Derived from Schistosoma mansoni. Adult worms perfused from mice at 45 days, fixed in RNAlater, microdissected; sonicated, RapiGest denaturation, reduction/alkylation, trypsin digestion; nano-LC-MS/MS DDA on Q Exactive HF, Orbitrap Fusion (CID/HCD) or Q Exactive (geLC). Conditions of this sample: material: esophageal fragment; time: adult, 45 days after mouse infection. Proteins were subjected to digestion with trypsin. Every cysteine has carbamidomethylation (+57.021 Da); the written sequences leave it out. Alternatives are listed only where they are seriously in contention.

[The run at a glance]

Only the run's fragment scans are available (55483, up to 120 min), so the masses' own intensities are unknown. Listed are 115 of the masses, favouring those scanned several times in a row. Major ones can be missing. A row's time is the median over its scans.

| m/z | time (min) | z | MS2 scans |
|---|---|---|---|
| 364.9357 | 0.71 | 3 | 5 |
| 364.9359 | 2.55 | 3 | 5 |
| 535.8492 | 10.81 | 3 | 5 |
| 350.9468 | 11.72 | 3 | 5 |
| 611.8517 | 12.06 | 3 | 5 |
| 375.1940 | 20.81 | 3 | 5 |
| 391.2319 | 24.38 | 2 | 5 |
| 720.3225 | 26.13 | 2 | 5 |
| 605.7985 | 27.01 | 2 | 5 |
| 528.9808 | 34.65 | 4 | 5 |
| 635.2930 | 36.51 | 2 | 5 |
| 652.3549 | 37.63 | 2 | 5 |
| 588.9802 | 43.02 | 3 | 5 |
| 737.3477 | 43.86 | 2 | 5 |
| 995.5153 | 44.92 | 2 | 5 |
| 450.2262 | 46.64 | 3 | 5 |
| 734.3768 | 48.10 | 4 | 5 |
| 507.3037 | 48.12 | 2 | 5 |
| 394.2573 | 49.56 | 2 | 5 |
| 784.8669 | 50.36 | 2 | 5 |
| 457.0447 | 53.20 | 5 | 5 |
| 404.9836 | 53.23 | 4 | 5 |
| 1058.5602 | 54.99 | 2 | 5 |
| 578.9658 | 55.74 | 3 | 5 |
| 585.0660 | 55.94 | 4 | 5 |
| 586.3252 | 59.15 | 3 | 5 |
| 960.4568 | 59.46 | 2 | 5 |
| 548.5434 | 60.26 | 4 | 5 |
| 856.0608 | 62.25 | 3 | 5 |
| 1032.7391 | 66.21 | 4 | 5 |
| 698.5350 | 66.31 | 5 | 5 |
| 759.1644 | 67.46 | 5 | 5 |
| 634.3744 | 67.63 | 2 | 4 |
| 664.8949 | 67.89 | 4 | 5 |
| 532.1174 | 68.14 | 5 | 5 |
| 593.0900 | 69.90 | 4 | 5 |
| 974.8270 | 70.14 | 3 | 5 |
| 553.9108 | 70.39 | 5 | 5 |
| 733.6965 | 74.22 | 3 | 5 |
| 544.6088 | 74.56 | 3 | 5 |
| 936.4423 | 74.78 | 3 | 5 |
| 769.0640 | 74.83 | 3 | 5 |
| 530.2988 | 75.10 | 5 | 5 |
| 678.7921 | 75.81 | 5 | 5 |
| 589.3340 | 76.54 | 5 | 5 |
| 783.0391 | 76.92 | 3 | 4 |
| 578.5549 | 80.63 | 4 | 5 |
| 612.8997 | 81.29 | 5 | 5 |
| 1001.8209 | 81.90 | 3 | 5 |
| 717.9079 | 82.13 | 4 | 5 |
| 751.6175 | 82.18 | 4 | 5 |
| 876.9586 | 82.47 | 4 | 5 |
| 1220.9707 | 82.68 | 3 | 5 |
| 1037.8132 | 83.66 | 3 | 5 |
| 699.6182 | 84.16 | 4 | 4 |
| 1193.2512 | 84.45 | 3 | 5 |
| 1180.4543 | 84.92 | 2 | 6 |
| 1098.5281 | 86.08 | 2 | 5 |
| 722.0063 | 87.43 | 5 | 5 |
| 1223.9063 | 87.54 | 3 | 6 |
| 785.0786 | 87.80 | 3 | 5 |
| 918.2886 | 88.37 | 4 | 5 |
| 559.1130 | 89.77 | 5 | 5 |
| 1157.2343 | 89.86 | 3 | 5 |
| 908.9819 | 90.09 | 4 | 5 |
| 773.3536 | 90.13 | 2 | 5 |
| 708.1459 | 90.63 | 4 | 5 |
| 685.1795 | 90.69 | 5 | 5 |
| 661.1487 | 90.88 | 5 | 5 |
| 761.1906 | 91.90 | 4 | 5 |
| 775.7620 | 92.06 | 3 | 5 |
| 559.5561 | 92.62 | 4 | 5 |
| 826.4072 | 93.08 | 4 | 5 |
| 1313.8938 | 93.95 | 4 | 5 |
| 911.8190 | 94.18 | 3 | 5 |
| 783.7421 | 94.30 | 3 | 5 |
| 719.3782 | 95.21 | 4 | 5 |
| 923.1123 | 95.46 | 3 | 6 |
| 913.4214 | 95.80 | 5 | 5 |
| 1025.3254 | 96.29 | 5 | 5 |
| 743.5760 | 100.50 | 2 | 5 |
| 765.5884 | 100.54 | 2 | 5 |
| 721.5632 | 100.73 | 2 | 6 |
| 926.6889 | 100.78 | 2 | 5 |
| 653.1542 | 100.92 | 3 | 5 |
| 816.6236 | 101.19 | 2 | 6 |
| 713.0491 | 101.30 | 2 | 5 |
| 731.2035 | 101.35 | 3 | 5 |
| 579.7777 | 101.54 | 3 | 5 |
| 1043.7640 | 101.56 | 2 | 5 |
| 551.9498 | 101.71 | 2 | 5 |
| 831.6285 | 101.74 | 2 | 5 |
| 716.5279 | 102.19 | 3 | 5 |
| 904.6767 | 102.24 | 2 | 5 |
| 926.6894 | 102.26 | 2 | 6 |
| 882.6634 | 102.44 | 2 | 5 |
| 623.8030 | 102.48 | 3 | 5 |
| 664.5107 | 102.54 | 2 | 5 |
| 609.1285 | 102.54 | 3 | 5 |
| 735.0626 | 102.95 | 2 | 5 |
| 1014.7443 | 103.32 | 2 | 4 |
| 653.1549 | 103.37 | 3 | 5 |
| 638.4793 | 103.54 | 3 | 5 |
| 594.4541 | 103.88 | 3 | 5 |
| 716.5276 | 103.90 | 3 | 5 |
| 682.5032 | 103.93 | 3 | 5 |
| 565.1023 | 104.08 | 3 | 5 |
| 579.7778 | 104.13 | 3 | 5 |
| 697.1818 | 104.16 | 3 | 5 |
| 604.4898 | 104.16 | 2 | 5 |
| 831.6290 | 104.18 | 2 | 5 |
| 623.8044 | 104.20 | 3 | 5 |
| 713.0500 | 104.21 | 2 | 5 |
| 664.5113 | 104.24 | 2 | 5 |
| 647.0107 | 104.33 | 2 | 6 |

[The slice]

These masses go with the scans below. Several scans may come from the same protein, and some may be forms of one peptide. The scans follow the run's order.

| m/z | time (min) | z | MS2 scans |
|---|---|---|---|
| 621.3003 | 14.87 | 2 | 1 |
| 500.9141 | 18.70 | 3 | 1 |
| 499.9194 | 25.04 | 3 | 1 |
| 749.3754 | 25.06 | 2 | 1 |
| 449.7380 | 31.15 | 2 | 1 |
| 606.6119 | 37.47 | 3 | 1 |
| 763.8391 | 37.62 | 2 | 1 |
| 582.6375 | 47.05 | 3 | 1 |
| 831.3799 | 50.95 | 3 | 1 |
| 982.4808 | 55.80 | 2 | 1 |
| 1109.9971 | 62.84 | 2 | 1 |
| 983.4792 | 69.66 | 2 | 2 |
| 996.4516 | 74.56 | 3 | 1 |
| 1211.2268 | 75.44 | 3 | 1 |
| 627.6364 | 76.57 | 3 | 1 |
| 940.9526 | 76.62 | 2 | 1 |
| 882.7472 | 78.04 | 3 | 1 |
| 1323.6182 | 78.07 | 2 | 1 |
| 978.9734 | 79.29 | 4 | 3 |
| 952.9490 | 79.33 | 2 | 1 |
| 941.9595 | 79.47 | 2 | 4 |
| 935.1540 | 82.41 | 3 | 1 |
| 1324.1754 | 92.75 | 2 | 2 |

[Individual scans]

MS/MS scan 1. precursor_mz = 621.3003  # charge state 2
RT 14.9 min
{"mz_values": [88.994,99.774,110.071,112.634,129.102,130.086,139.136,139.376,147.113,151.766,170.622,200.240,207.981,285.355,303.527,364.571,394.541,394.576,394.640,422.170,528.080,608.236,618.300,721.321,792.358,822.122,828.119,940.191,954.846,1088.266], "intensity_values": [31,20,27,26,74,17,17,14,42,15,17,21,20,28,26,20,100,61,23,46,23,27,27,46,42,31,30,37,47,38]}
Peptide matches:
* KPSHAIADCDK 99%
From: Putative heat shock protein 70 (Hsp70)-interacting protein (G4VJJ1)
Peak labels:
110.071 imm. H
129.102 y1-H2O
130.086 y1-NH3
147.113 y1
422.170 y3
608.236 y5
721.321 y6
792.358 y7

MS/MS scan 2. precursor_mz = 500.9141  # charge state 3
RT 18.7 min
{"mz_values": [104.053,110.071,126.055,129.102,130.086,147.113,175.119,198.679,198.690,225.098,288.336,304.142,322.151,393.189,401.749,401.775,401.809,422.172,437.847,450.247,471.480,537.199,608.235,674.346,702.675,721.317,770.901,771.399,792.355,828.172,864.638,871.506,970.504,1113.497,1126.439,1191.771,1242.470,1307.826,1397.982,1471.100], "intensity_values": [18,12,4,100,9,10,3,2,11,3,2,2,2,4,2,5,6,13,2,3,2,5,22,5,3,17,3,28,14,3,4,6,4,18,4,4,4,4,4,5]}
Against scan 1, this peptide measures about 259.13 Da heavier. Recurring here: scan 1's y1, y3, y5, y6 and y7.
Peptide matches:
* MKKPSHAIADCDK 99%
From: Putative heat shock protein 70 (Hsp70)-interacting protein (G4VJJ1)
Peak labels:
104.053 imm. M
110.071 imm. H
129.102 y1-H2O
130.086 y1-NH3
147.113 y1
304.142 internal PSH-H2O
322.151 internal PSH
393.189 internal PSHA
422.172 y3
450.247 internal KPSH
537.199 y4
608.235 y5
721.317 y6
792.355 y7
1113.497 y10

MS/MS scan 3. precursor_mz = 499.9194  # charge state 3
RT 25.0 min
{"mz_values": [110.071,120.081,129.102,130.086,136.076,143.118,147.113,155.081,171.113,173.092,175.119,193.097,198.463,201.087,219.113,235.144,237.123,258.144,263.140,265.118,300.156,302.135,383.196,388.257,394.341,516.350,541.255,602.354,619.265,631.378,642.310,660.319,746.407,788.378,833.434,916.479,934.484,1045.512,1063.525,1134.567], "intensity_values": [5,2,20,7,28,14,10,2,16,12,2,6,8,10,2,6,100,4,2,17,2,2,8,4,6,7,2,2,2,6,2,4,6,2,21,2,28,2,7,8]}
Peptide matches:
* TYVAETSDDKLQK 99%
From: Putative beta-arrestin 1 (A0A3Q0KKD3)
Peak labels:
129.102 y1-H2O
130.086 y1-NH3
136.076 imm. Y
143.118 internal VA-CO
147.113 y1
171.113 internal VA
173.092 internal AE-CO
201.087 internal AE
235.144 internal YV-CO
237.123 a2
258.144 y2-NH3
263.140 internal YV
265.118 b2
300.156 internal VAE
302.135 internal AET
388.257 y3
516.350 y4
631.378 y5
746.407 y6
833.434 y7
916.479 y8-H2O
934.484 y8
1045.512 y9-H2O
1063.525 y9
1134.567 y10

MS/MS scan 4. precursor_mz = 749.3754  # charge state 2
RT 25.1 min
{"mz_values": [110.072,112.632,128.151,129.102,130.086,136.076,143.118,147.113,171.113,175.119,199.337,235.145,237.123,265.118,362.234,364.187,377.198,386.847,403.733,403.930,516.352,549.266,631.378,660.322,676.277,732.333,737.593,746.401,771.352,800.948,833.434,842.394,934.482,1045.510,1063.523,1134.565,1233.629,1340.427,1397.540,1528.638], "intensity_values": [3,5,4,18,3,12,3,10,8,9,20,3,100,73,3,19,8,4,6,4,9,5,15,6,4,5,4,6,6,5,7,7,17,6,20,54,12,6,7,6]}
The same neutral mass as scan 3, in a different charge state and at about the same time. Recurring here: that scan's y1, y4, y5, y6, y7, y8, y9 and y10.
Peptide matches:
* TYVAETSDDKLQK 99%
From: Putative beta-arrestin 1 (A0A3Q0KKD3)
Peak labels:
129.102 y1-H2O
130.086 y1-NH3
136.076 imm. Y
143.118 internal VA-CO
147.113 y1
171.113 internal VA
237.123 a2
265.118 b2
364.187 b3
516.352 y4
631.378 y5
746.401 y6
833.434 y7
934.482 y8
1045.510 y9-H2O
1063.523 y9
1134.565 y10
1233.629 y11

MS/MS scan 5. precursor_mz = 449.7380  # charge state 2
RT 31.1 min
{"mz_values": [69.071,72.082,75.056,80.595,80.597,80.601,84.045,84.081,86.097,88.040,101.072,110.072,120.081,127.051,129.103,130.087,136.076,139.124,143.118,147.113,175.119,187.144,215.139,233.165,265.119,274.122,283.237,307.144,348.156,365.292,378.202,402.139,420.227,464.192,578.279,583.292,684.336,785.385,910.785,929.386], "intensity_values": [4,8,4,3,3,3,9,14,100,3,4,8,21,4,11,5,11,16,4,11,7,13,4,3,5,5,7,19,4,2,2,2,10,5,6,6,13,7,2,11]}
Peptide matches:
* ITTYLCK 99%
From: Putative beta-arrestin 1 (A0A3Q0KKD3)
Peak labels:
84.081 imm. K-NH3
86.097 imm. L/I
129.103 y1-H2O
130.087 y1-NH3
136.076 imm. Y
147.113 y1
187.144 a2
215.139 b2
265.119 internal TY
274.122 internal LC
307.144 y2
378.202 internal TYL
420.227 y3
583.292 y4
684.336 y5
785.385 y6

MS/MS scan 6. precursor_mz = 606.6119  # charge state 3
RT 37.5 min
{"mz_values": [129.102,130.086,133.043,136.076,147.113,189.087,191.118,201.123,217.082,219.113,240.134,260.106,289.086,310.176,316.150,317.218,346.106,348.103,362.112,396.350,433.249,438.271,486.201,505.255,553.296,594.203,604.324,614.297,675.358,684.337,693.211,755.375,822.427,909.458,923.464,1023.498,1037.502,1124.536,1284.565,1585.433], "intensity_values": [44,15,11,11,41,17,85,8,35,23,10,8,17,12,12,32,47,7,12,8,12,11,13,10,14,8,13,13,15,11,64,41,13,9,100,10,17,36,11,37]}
Peptide matches:
* AFSEVCSNPAAMDKYK 99%
From: Putative heat shock protein 70 (Hsp70)-interacting protein (G4VJJ1)
Peak labels:
129.102 y1-H2O
130.086 y1-NH3
133.043 imm. C(cam)
136.076 imm. Y
147.113 y1
189.087 internal SE-CO
191.118 a2
217.082 internal SE
219.113 b2
240.134 internal PAA
260.106 internal VC
310.176 y2
316.150 internal SEV
362.112 internal CSN
438.271 y3
486.201 internal PAAMD
553.296 y4
614.297 internal PAAMDK
684.337 y5
755.375 y6
923.464 y8
1037.502 y9
1124.536 y10
1284.565 y11

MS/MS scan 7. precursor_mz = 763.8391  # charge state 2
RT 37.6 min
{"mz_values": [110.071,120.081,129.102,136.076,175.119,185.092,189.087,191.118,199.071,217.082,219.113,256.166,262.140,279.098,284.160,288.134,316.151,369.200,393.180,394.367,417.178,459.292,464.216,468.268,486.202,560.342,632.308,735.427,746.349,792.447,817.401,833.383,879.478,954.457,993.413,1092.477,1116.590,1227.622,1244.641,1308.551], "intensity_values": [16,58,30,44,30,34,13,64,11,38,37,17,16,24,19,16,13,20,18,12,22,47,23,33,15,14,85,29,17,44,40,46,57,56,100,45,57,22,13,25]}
Compared with scan 6, the neutral mass is about 291.15 Da lighter. Shared peaks include scan 6's b2. Shifted by that mass: scan 6's y4 to 262.140 (y2 here), y5 to 393.180 (y3 here), y6 to 464.216 (y4 here), y8 to 632.308 (y6 here), y9 to 746.349 (y7 here).
Peptide matches:
* AFSEVCSNPAAMDK 90%
From: Putative heat shock protein 70 (Hsp70)-interacting protein (G4VJJ1)
Peak labels:
120.081 imm. F
129.102 y1-H2O
189.087 internal SE-CO
191.118 a2
199.071 internal SE-H2O
217.082 internal SE
219.113 b2
262.140 y2
288.134 b3-H2O
316.151 internal SEV
393.180 y3
417.178 b4-H2O
464.216 y4
486.202 internal PAAMD
632.308 y6
746.349 y7
833.383 y8
993.413 y9
1092.477 y10
1308.551 y12

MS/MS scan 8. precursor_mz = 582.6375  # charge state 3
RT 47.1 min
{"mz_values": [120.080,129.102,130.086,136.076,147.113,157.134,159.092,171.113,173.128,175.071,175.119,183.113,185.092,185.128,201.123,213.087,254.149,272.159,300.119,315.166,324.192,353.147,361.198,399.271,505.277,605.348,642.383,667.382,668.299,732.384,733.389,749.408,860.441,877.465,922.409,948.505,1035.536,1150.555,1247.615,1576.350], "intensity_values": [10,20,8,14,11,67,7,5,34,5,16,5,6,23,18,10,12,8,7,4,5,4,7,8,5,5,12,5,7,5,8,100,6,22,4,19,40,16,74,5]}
Peptide matches:
* AISLNPDSAQPYKWR 99%
From: Putative heat shock protein 70 (Hsp70)-interacting protein (G4VJJ1)
Peak labels:
136.076 imm. Y
157.134 a2
159.092 imm. W
173.128 internal IS-CO
175.119 y1
183.113 internal IS-H2O
185.092 internal PD-CO
185.128 b2
201.123 internal IS
213.087 internal PD
254.149 b3-H2O
272.159 b3
300.119 internal PDS
315.166 internal SLN
361.198 y2
732.384 y5-NH3
749.408 y5
860.441 y6-NH3
877.465 y6
948.505 y7
1035.536 y8
1150.555 y9
1247.615 y10

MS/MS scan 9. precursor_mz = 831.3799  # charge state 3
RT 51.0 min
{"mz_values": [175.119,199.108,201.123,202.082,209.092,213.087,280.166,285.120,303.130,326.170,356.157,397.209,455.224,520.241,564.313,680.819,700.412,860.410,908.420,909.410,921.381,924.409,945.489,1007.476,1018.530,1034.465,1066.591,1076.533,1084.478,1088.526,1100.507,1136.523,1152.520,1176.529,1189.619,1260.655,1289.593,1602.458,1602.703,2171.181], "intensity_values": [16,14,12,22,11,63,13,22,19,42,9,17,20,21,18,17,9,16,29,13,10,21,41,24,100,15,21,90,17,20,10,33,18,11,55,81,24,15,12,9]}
Peptide matches:
* EPVPDLAM(ox)GDDSIEVTDEMREK 55%
* none of these 45%
From: Putative heat shock protein 70 (Hsp70)-interacting protein (G4VJJ1), if the peptide is right
Peak labels:
199.108 a2
209.092 b2-H2O
326.170 b3
520.241 b5-H2O
908.420 y7
921.381 y16(2+)
1007.476 y8
1136.523 y9

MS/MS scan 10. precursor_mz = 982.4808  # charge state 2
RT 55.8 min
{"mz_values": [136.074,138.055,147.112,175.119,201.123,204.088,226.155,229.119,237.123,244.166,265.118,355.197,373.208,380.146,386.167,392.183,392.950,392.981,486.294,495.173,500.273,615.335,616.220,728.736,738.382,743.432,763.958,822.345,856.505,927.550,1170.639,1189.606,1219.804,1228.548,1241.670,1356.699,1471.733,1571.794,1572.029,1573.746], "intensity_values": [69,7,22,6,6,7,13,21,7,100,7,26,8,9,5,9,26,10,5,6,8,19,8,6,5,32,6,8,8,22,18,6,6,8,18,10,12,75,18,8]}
Peptide matches:
* LDYTDDANEAIKEIEPK 99%
From: Putative heat shock protein 70 (Hsp70)-interacting protein (G4VJJ1)
Peak labels:
136.074 imm. Y
147.112 y1
201.123 a2
226.155 y2-H2O
229.119 b2
237.123 internal YT-CO
244.166 y2
265.118 internal YT
355.197 y3-H2O
373.208 y3
380.146 internal DYT
386.167 internal ANEA
392.183 b3
486.294 y4
495.173 internal DYTD
500.273 internal KEIE
615.335 y5
743.432 y6
856.505 y7
927.550 y8
1170.639 y10
1241.670 y11
1356.699 y12
1471.733 y13
1573.746 b14-H2O

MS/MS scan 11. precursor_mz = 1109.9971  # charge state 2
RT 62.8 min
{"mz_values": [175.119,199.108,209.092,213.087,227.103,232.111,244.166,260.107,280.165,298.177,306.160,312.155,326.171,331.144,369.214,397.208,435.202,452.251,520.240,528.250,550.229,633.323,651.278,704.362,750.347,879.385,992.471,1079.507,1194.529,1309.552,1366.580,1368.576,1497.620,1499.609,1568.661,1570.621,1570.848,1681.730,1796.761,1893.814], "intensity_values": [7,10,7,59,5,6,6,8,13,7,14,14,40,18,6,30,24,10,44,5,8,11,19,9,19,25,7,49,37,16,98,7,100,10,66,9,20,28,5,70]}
Peptide matches:
* EPVPDLAMGDDSIEVTDEMR 99%
From: Putative heat shock protein 70 (Hsp70)-interacting protein (G4VJJ1)
Peak labels:
175.119 y1
199.108 a2
209.092 b2-H2O
213.087 internal PD
227.103 b2
260.107 internal AMG
298.177 a3
306.160 y2
312.155 internal VPD
326.171 b3
397.208 internal PDLA
435.202 y3
520.240 b5-H2O
528.250 internal PDLAM
550.229 y4
633.323 b6-H2O
651.278 y5
704.362 b7-H2O
750.347 y6
879.385 y7
992.471 y8
1079.507 y9
1194.529 y10
1309.552 y11
1366.580 y12
1497.620 y13
1568.661 y14
1681.730 y15
1796.761 y16
1893.814 y17

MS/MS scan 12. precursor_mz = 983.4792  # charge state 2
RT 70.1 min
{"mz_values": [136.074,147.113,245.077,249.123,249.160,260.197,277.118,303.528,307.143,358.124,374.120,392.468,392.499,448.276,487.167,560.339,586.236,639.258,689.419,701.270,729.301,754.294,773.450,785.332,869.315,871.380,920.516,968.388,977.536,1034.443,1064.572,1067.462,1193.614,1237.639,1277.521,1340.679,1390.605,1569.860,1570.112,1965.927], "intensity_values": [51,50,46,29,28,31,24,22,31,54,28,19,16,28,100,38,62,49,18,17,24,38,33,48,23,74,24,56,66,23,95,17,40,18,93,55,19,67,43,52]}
Peptide matches:
* M(ox)IGNWE(-h2o)AAYQDLQTSLK 80%
* MIGNW(ox)E(-h2o)AAYQDLQTSLK 5%
* none of these 15%
From: Putative heat shock protein 70 (Hsp70)-interacting protein (G4VJJ1)
Peak labels, assuming the first:
136.074 imm. Y
147.113 y1
260.197 y2
448.276 y4
689.419 y6
729.301 b6
871.380 b8
1034.443 b9
1237.639 y11
1277.521 b11
1390.605 b12
1965.927 precursor

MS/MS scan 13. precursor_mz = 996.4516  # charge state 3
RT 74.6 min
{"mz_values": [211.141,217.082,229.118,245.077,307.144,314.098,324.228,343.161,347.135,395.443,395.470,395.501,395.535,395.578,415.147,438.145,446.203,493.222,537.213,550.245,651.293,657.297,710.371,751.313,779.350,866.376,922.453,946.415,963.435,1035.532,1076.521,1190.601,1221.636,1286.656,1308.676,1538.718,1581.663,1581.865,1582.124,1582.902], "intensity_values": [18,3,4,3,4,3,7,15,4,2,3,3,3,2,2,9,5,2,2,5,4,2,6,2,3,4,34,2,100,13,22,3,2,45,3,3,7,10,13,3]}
Peptide matches:
* YNCVVDELETDESFPILPSQTGWCK 99%
From: Putative beta-arrestin 1 (A0A3Q0KKD3)
Peak labels:
217.082 internal TD
245.077 internal DE
307.144 y2
324.228 internal PIL
438.145 b3
493.222 y3
537.213 b4
550.245 y4
651.293 y5
657.297 internal PSQTGW
751.313 b6
779.350 y6
866.376 y7
946.415 y8-NH3
963.435 y8
1076.521 y9
1286.656 y11

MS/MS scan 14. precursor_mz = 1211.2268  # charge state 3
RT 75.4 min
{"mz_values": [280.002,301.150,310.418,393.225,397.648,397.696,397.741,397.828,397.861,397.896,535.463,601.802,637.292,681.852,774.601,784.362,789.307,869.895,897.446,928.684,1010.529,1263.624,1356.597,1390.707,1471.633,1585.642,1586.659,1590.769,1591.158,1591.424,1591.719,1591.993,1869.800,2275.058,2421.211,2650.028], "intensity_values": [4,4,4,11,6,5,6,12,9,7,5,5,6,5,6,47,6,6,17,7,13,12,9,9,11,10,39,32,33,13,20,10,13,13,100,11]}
Peptide matches:
* LDDGINDNKTYLVSNVGGGIDDDDDLIFEDFAR isolated at M+1 25%
* LDDGIN(deam)DNKTYLVSNVGGGIDDDDDLIFEDFAR 15%
* LDDGINDN(deam)KTYLVSNVGGGIDDDDDLIFEDFAR 10%
* LDDGINDNKTYLVSN(deam)VGGGIDDDDDLIFEDFAR 10%
* none of these 40%
From: Putative beta-arrestin 1 (A0A3Q0KKD3), if the peptide is right
Peak labels, assuming the first:
301.150 internal VSN
393.225 y3
637.292 y5
784.362 y6
897.446 y7
1010.529 y8
1869.800 y17

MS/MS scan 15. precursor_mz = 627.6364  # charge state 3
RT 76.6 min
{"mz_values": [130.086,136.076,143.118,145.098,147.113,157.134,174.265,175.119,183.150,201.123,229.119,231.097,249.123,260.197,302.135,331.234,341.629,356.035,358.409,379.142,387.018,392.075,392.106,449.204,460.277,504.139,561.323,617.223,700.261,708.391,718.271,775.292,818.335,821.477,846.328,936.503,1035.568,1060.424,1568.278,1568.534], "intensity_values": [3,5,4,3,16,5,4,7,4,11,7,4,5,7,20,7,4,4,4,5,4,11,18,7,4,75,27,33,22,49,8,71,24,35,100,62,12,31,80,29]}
Peptide matches:
* M(ox)S(-h2o)DGDLTGAVDLFTEAIK 30%
* M(ox)SDGD(-h2o)LTGAVDLFTEAIK 25%
* M(ox)SD(-h2o)GDLTGAVDLFTEAIK 25%
From: Putative heat shock protein 70 (Hsp70)-interacting protein (G4VJJ1)
Peak labels, assuming the first:
130.086 y1-NH3
147.113 y1
201.123 internal DL-CO
229.119 internal DL
231.097 internal TE
249.123 internal FT
260.197 y2
302.135 internal TEA
331.234 y3
449.204 internal FTEA
460.277 y4
504.139 b5
561.323 y5
617.223 b6
700.261 b7-H2O
708.391 y6
718.271 b7
775.292 b8
818.335 a9
821.477 y7
846.328 b9
936.503 y8
1035.568 y9
1060.424 b11

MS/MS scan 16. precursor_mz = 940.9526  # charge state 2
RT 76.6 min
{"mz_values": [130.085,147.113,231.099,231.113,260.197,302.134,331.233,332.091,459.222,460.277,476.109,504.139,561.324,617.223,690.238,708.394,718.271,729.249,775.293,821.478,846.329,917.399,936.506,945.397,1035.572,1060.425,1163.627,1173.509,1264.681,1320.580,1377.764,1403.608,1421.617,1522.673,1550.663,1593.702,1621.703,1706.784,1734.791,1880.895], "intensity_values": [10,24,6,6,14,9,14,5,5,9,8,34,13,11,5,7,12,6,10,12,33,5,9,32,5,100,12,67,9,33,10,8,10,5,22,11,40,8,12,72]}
Peptide matches:
* M(ox)S(-h2o)DGDLTGAVDLFTEAIK 35%
* M(ox)SD(-h2o)GDLTGAVDLFTEAIK 30%
* M(ox)SDGD(-h2o)LTGAVDLFTEAIK 25%
From: Putative heat shock protein 70 (Hsp70)-interacting protein (G4VJJ1)
Peak labels, assuming the first:
130.085 y1-NH3
147.113 y1
231.099 internal TE
260.197 y2
302.134 internal TEA
331.233 y3
332.091 b3
460.277 y4
504.139 b5
561.324 y5
617.223 b6
708.394 y6
718.271 b7
775.293 b8
821.478 y7
846.329 b9
917.399 a10
936.506 y8
945.397 b10
1035.572 y9
1060.425 b11
1163.627 y11
1173.509 b12
1264.681 y12
1320.580 b13
1377.764 y13
1403.608 b14-H2O
1421.617 b14
1522.673 a15
1550.663 b15
1593.702 a16
1621.703 b16
1706.784 a17
1734.791 b17
1880.895 precursor

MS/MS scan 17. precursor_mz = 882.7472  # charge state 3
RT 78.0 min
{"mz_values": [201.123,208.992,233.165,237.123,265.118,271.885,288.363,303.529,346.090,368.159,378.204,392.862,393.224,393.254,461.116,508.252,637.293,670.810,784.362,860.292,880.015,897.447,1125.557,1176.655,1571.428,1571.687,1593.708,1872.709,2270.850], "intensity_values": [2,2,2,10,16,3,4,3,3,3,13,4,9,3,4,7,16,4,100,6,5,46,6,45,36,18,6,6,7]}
Peptide matches:
* TYLVSNVGGGIDDDDDLIFEDFAR 90%
From: Putative beta-arrestin 1 (A0A3Q0KKD3)
Peak labels:
237.123 a2
265.118 b2
346.090 internal DDD
378.204 b3
393.224 y3
461.116 internal DDDD
508.252 y4
637.293 y5
784.362 y6
897.447 y7
1125.557 y9

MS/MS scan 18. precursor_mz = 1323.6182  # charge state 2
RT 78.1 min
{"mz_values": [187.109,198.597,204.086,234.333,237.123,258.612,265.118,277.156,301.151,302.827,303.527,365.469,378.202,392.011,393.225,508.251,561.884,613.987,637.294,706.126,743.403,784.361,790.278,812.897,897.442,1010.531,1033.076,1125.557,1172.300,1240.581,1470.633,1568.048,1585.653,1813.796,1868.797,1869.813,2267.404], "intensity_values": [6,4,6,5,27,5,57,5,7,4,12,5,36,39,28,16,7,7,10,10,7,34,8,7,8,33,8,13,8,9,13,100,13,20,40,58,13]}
Same neutral mass as scan 17, at another charge and at about the same time. Recurring here: that scan's b2, b3, y3, y4, y5, y6, y7 and y9.
Peptide matches:
* TYLVSNVGGGIDDDDDLIFEDFAR 99%
From: Putative beta-arrestin 1 (A0A3Q0KKD3)
Peak labels:
187.109 internal VS
237.123 a2
265.118 b2
277.156 internal YL
301.151 internal VSN
378.202 b3
393.225 y3
508.251 y4
637.294 y5
784.361 y6
897.442 y7
1010.531 y8
1125.557 y9
1240.581 y10
1470.633 y12
1585.653 y13
1869.813 y17

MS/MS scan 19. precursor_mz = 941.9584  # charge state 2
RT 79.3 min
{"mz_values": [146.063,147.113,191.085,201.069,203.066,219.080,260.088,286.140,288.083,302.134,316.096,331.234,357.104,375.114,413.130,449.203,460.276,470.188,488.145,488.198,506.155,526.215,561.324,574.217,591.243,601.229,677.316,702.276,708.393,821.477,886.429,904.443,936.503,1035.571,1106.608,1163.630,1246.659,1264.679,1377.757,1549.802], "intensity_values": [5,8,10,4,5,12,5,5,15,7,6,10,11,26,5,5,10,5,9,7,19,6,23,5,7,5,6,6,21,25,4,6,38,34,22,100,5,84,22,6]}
Peptide matches:
* MSDGDLTGAVDLFTEAIK 99%
From: Putative heat shock protein 70 (Hsp70)-interacting protein (G4VJJ1)
Peak labels:
147.113 y1
191.085 a2
201.069 b2-H2O
203.066 internal SD
219.080 b2
260.088 internal SDG
286.140 internal GDL
288.083 internal DGD
302.134 internal TEA
316.096 b3-H2O
331.234 y3
375.114 internal SDGD
449.203 internal FTEA
460.276 y4
488.145 b5-H2O
506.155 b5
561.324 y5
601.229 b6-H2O
702.276 b7-H2O
708.393 y6
821.477 y7
936.503 y8
1035.571 y9
1106.608 y10
1163.630 y11
1246.659 y12-H2O
1264.679 y12
1377.757 y13
1549.802 y15

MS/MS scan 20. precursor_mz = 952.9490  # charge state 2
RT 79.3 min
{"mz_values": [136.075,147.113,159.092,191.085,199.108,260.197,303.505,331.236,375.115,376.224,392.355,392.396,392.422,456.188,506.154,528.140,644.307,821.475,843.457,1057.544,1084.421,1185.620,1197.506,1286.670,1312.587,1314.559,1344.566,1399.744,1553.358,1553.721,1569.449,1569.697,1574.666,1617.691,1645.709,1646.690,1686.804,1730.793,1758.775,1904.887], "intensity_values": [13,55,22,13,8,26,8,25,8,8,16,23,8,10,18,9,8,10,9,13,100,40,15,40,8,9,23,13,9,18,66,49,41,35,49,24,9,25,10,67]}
Against scan 19, the neutral mass is about 21.98 Da heavier. Recurring here: scan 19's b5, y1, y3 and y7. Moved by the same mass: scan 19's y9 to 1057.544, y11 to 1185.620, y12 to 1286.670, y13 to 1399.744.
Peptide matches:
* MSDGDLTGAVDLFTEAIK with a sodium ion in place of a proton (+21.982 Da); the site is not settled 90%
From: Putative heat shock protein 70 (Hsp70)-interacting protein (G4VJJ1)
Peak labels:
147.113 y1
191.085 a2
260.197 y2
331.236 y3
375.115 internal SDGD
506.154 b5
821.475 y7
1057.544 y9
1084.421 b11
1185.620 y11
1197.506 b12
1286.670 y12
1344.566 b13
1399.744 y13
1574.666 b15
1645.709 b16
1686.804 y16
1730.793 a17
1758.775 b17
1904.887 precursor

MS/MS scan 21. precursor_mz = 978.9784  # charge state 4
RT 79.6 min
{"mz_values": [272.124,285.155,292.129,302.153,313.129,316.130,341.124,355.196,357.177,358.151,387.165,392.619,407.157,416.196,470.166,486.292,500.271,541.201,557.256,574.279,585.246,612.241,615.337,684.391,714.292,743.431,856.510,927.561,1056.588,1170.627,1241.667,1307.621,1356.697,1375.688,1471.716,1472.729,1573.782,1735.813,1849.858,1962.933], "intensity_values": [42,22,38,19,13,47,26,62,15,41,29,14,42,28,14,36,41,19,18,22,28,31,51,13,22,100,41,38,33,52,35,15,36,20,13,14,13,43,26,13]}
Against scan 10, this peptide measures about 1948.94 Da heavier. The peaks in common include that scan's y5, y6, y7, y8, y10, y11, y12 and y13.
Peptide matches:
* MIGNWEAAYQDLQTSLKLDYTDDANEAIKEIEPK 90%
From: Putative heat shock protein 70 (Hsp70)-interacting protein (G4VJJ1)
Peak labels:
272.124 internal EAA
285.155 internal IGN
292.129 internal YQ
302.153 b3
316.130 internal WE
355.196 y3-H2O
357.177 internal QDL
358.151 internal GNW
387.165 internal WEA
407.157 internal YQD
416.196 b4
486.292 y4
500.271 internal KEIE
585.246 b5-NH3
615.337 y5
714.292 b6-NH3
743.431 y6
856.510 y7
927.561 y8
1056.588 y9
1170.627 y10
1241.667 y11
1356.697 y12
1471.716 y13
1472.729 y13+i
1735.813 y15

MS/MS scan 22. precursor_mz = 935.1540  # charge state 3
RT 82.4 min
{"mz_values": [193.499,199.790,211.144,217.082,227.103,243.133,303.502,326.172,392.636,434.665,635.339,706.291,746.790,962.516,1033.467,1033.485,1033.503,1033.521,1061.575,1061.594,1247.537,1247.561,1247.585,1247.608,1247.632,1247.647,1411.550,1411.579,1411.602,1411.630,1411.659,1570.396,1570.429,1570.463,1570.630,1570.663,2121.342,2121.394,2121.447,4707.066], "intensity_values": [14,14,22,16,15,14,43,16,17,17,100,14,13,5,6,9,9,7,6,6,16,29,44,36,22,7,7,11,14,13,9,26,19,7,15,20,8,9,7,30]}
Peptide matches:
* RDFIDSLADVDPIEGVVLVDPEYVK 60%
* none of these 40%
From: Putative beta-arrestin 1 (A0A3Q0KKD3), if the peptide is right
Peak labels:
326.172 internal DPI
635.339 y5
962.516 y8
1033.503 b9
1061.594 y9
1247.585 b11

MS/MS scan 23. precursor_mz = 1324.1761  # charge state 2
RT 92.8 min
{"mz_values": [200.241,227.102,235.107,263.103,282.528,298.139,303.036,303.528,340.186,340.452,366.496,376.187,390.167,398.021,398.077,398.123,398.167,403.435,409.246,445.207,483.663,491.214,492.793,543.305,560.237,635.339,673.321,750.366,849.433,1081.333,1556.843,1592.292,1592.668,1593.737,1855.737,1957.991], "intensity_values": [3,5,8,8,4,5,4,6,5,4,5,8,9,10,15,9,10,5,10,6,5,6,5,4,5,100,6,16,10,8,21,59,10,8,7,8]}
Peptide matches:
* DFIDSLADVDPIEGVVLVDPEYVK 90%
From: Putative beta-arrestin 1 (A0A3Q0KKD3)
Peak labels:
227.102 internal PE
235.107 a2
263.103 b2
340.186 internal PIE
376.187 b3
390.167 internal PEY
409.246 y3
491.214 b4
560.237 b5-H2O
635.339 y5
673.321 b6-H2O
750.366 y6
849.433 y7
1556.843 y14

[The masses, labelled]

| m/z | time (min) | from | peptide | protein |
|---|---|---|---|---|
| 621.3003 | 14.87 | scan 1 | KPSHAIADCDK | Putative heat shock protein 70 (Hsp70)-interacting protein (G4VJJ1) |
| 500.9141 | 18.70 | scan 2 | MKKPSHAIADCDK | Putative heat shock protein 70 (Hsp70)-interacting protein (G4VJJ1) |
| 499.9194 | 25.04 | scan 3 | TYVAETSDDKLQK | Putative beta-arrestin 1 (A0A3Q0KKD3) |
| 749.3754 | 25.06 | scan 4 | TYVAETSDDKLQK | Putative beta-arrestin 1 (A0A3Q0KKD3) |
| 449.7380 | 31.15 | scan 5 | ITTYLCK | Putative beta-arrestin 1 (A0A3Q0KKD3) |
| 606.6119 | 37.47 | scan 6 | AFSEVCSNPAAMDKYK | Putative heat shock protein 70 (Hsp70)-interacting protein (G4VJJ1) |
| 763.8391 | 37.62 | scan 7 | AFSEVCSNPAAMDK | Putative heat shock protein 70 (Hsp70)-interacting protein (G4VJJ1) |
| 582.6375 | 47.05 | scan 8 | AISLNPDSAQPYKWR | Putative heat shock protein 70 (Hsp70)-interacting protein (G4VJJ1) |
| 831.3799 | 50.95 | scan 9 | EPVPDLAM(ox)GDDSIEVTDEMREK (uncertain) | Putative heat shock protein 70 (Hsp70)-interacting protein (G4VJJ1), if the peptide is right |
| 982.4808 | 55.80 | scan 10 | LDYTDDANEAIKEIEPK | Putative heat shock protein 70 (Hsp70)-interacting protein (G4VJJ1) |
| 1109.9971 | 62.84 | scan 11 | EPVPDLAMGDDSIEVTDEMR | Putative heat shock protein 70 (Hsp70)-interacting protein (G4VJJ1) |
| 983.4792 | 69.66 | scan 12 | M(ox)IGNWE(-h2o)AAYQDLQTSLK (site uncertain) | Putative heat shock protein 70 (Hsp70)-interacting protein (G4VJJ1) |
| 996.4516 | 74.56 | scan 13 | YNCVVDELETDESFPILPSQTGWCK | Putative beta-arrestin 1 (A0A3Q0KKD3) |
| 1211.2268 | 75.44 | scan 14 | LDDGINDNKTYLVSNVGGGIDDDDDLIFEDFAR isolated at M+1 (only a guess) | Putative beta-arrestin 1 (A0A3Q0KKD3), if the peptide is right |
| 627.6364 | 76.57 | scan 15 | M(ox)S(-h2o)DGDLTGAVDLFTEAIK (site uncertain) | Putative heat shock protein 70 (Hsp70)-interacting protein (G4VJJ1) |
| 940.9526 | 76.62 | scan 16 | M(ox)S(-h2o)DGDLTGAVDLFTEAIK (site uncertain) | Putative heat shock protein 70 (Hsp70)-interacting protein (G4VJJ1) |
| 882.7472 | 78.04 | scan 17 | TYLVSNVGGGIDDDDDLIFEDFAR | Putative beta-arrestin 1 (A0A3Q0KKD3) |
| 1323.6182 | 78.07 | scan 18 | TYLVSNVGGGIDDDDDLIFEDFAR | Putative beta-arrestin 1 (A0A3Q0KKD3) |
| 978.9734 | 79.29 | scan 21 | MIGNWEAAYQDLQTSLKLDYTDDANEAIKEIEPK | Putative heat shock protein 70 (Hsp70)-interacting protein (G4VJJ1) |
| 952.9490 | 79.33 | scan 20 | MSDGDLTGAVDLFTEAIK with a sodium ion in place of a proton (+21.982 Da) (unlocalised) | Putative heat shock protein 70 (Hsp70)-interacting protein (G4VJJ1) |
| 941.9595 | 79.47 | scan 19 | MSDGDLTGAVDLFTEAIK | Putative heat shock protein 70 (Hsp70)-interacting protein (G4VJJ1) |
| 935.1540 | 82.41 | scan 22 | RDFIDSLADVDPIEGVVLVDPEYVK (uncertain) | Putative beta-arrestin 1 (A0A3Q0KKD3), if the peptide is right |
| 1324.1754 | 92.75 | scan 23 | DFIDSLADVDPIEGVVLVDPEYVK | Putative beta-arrestin 1 (A0A3Q0KKD3) |

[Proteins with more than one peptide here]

- Scans 1, 2, 6, 7, 8, 10, 11, 12, 15, 16, 19, 20 and 21: 10 peptides of Putative heat shock protein 70 (Hsp70)-interacting protein (G4VJJ1). These scans cover residues 79-98, 112-129, 148-175, 181-214 and 296-311 of its 356 residues. Scan 9 may belong here too.
- Scans 3, 4, 5, 13, 17, 18 and 23: 5 peptides of Putative beta-arrestin 1 (A0A3Q0KKD3). These scans cover residues 26-32, 34-57, 195-207, 296-320 and 472-495 of its 536 residues. Scans 14 and 22 may belong here too.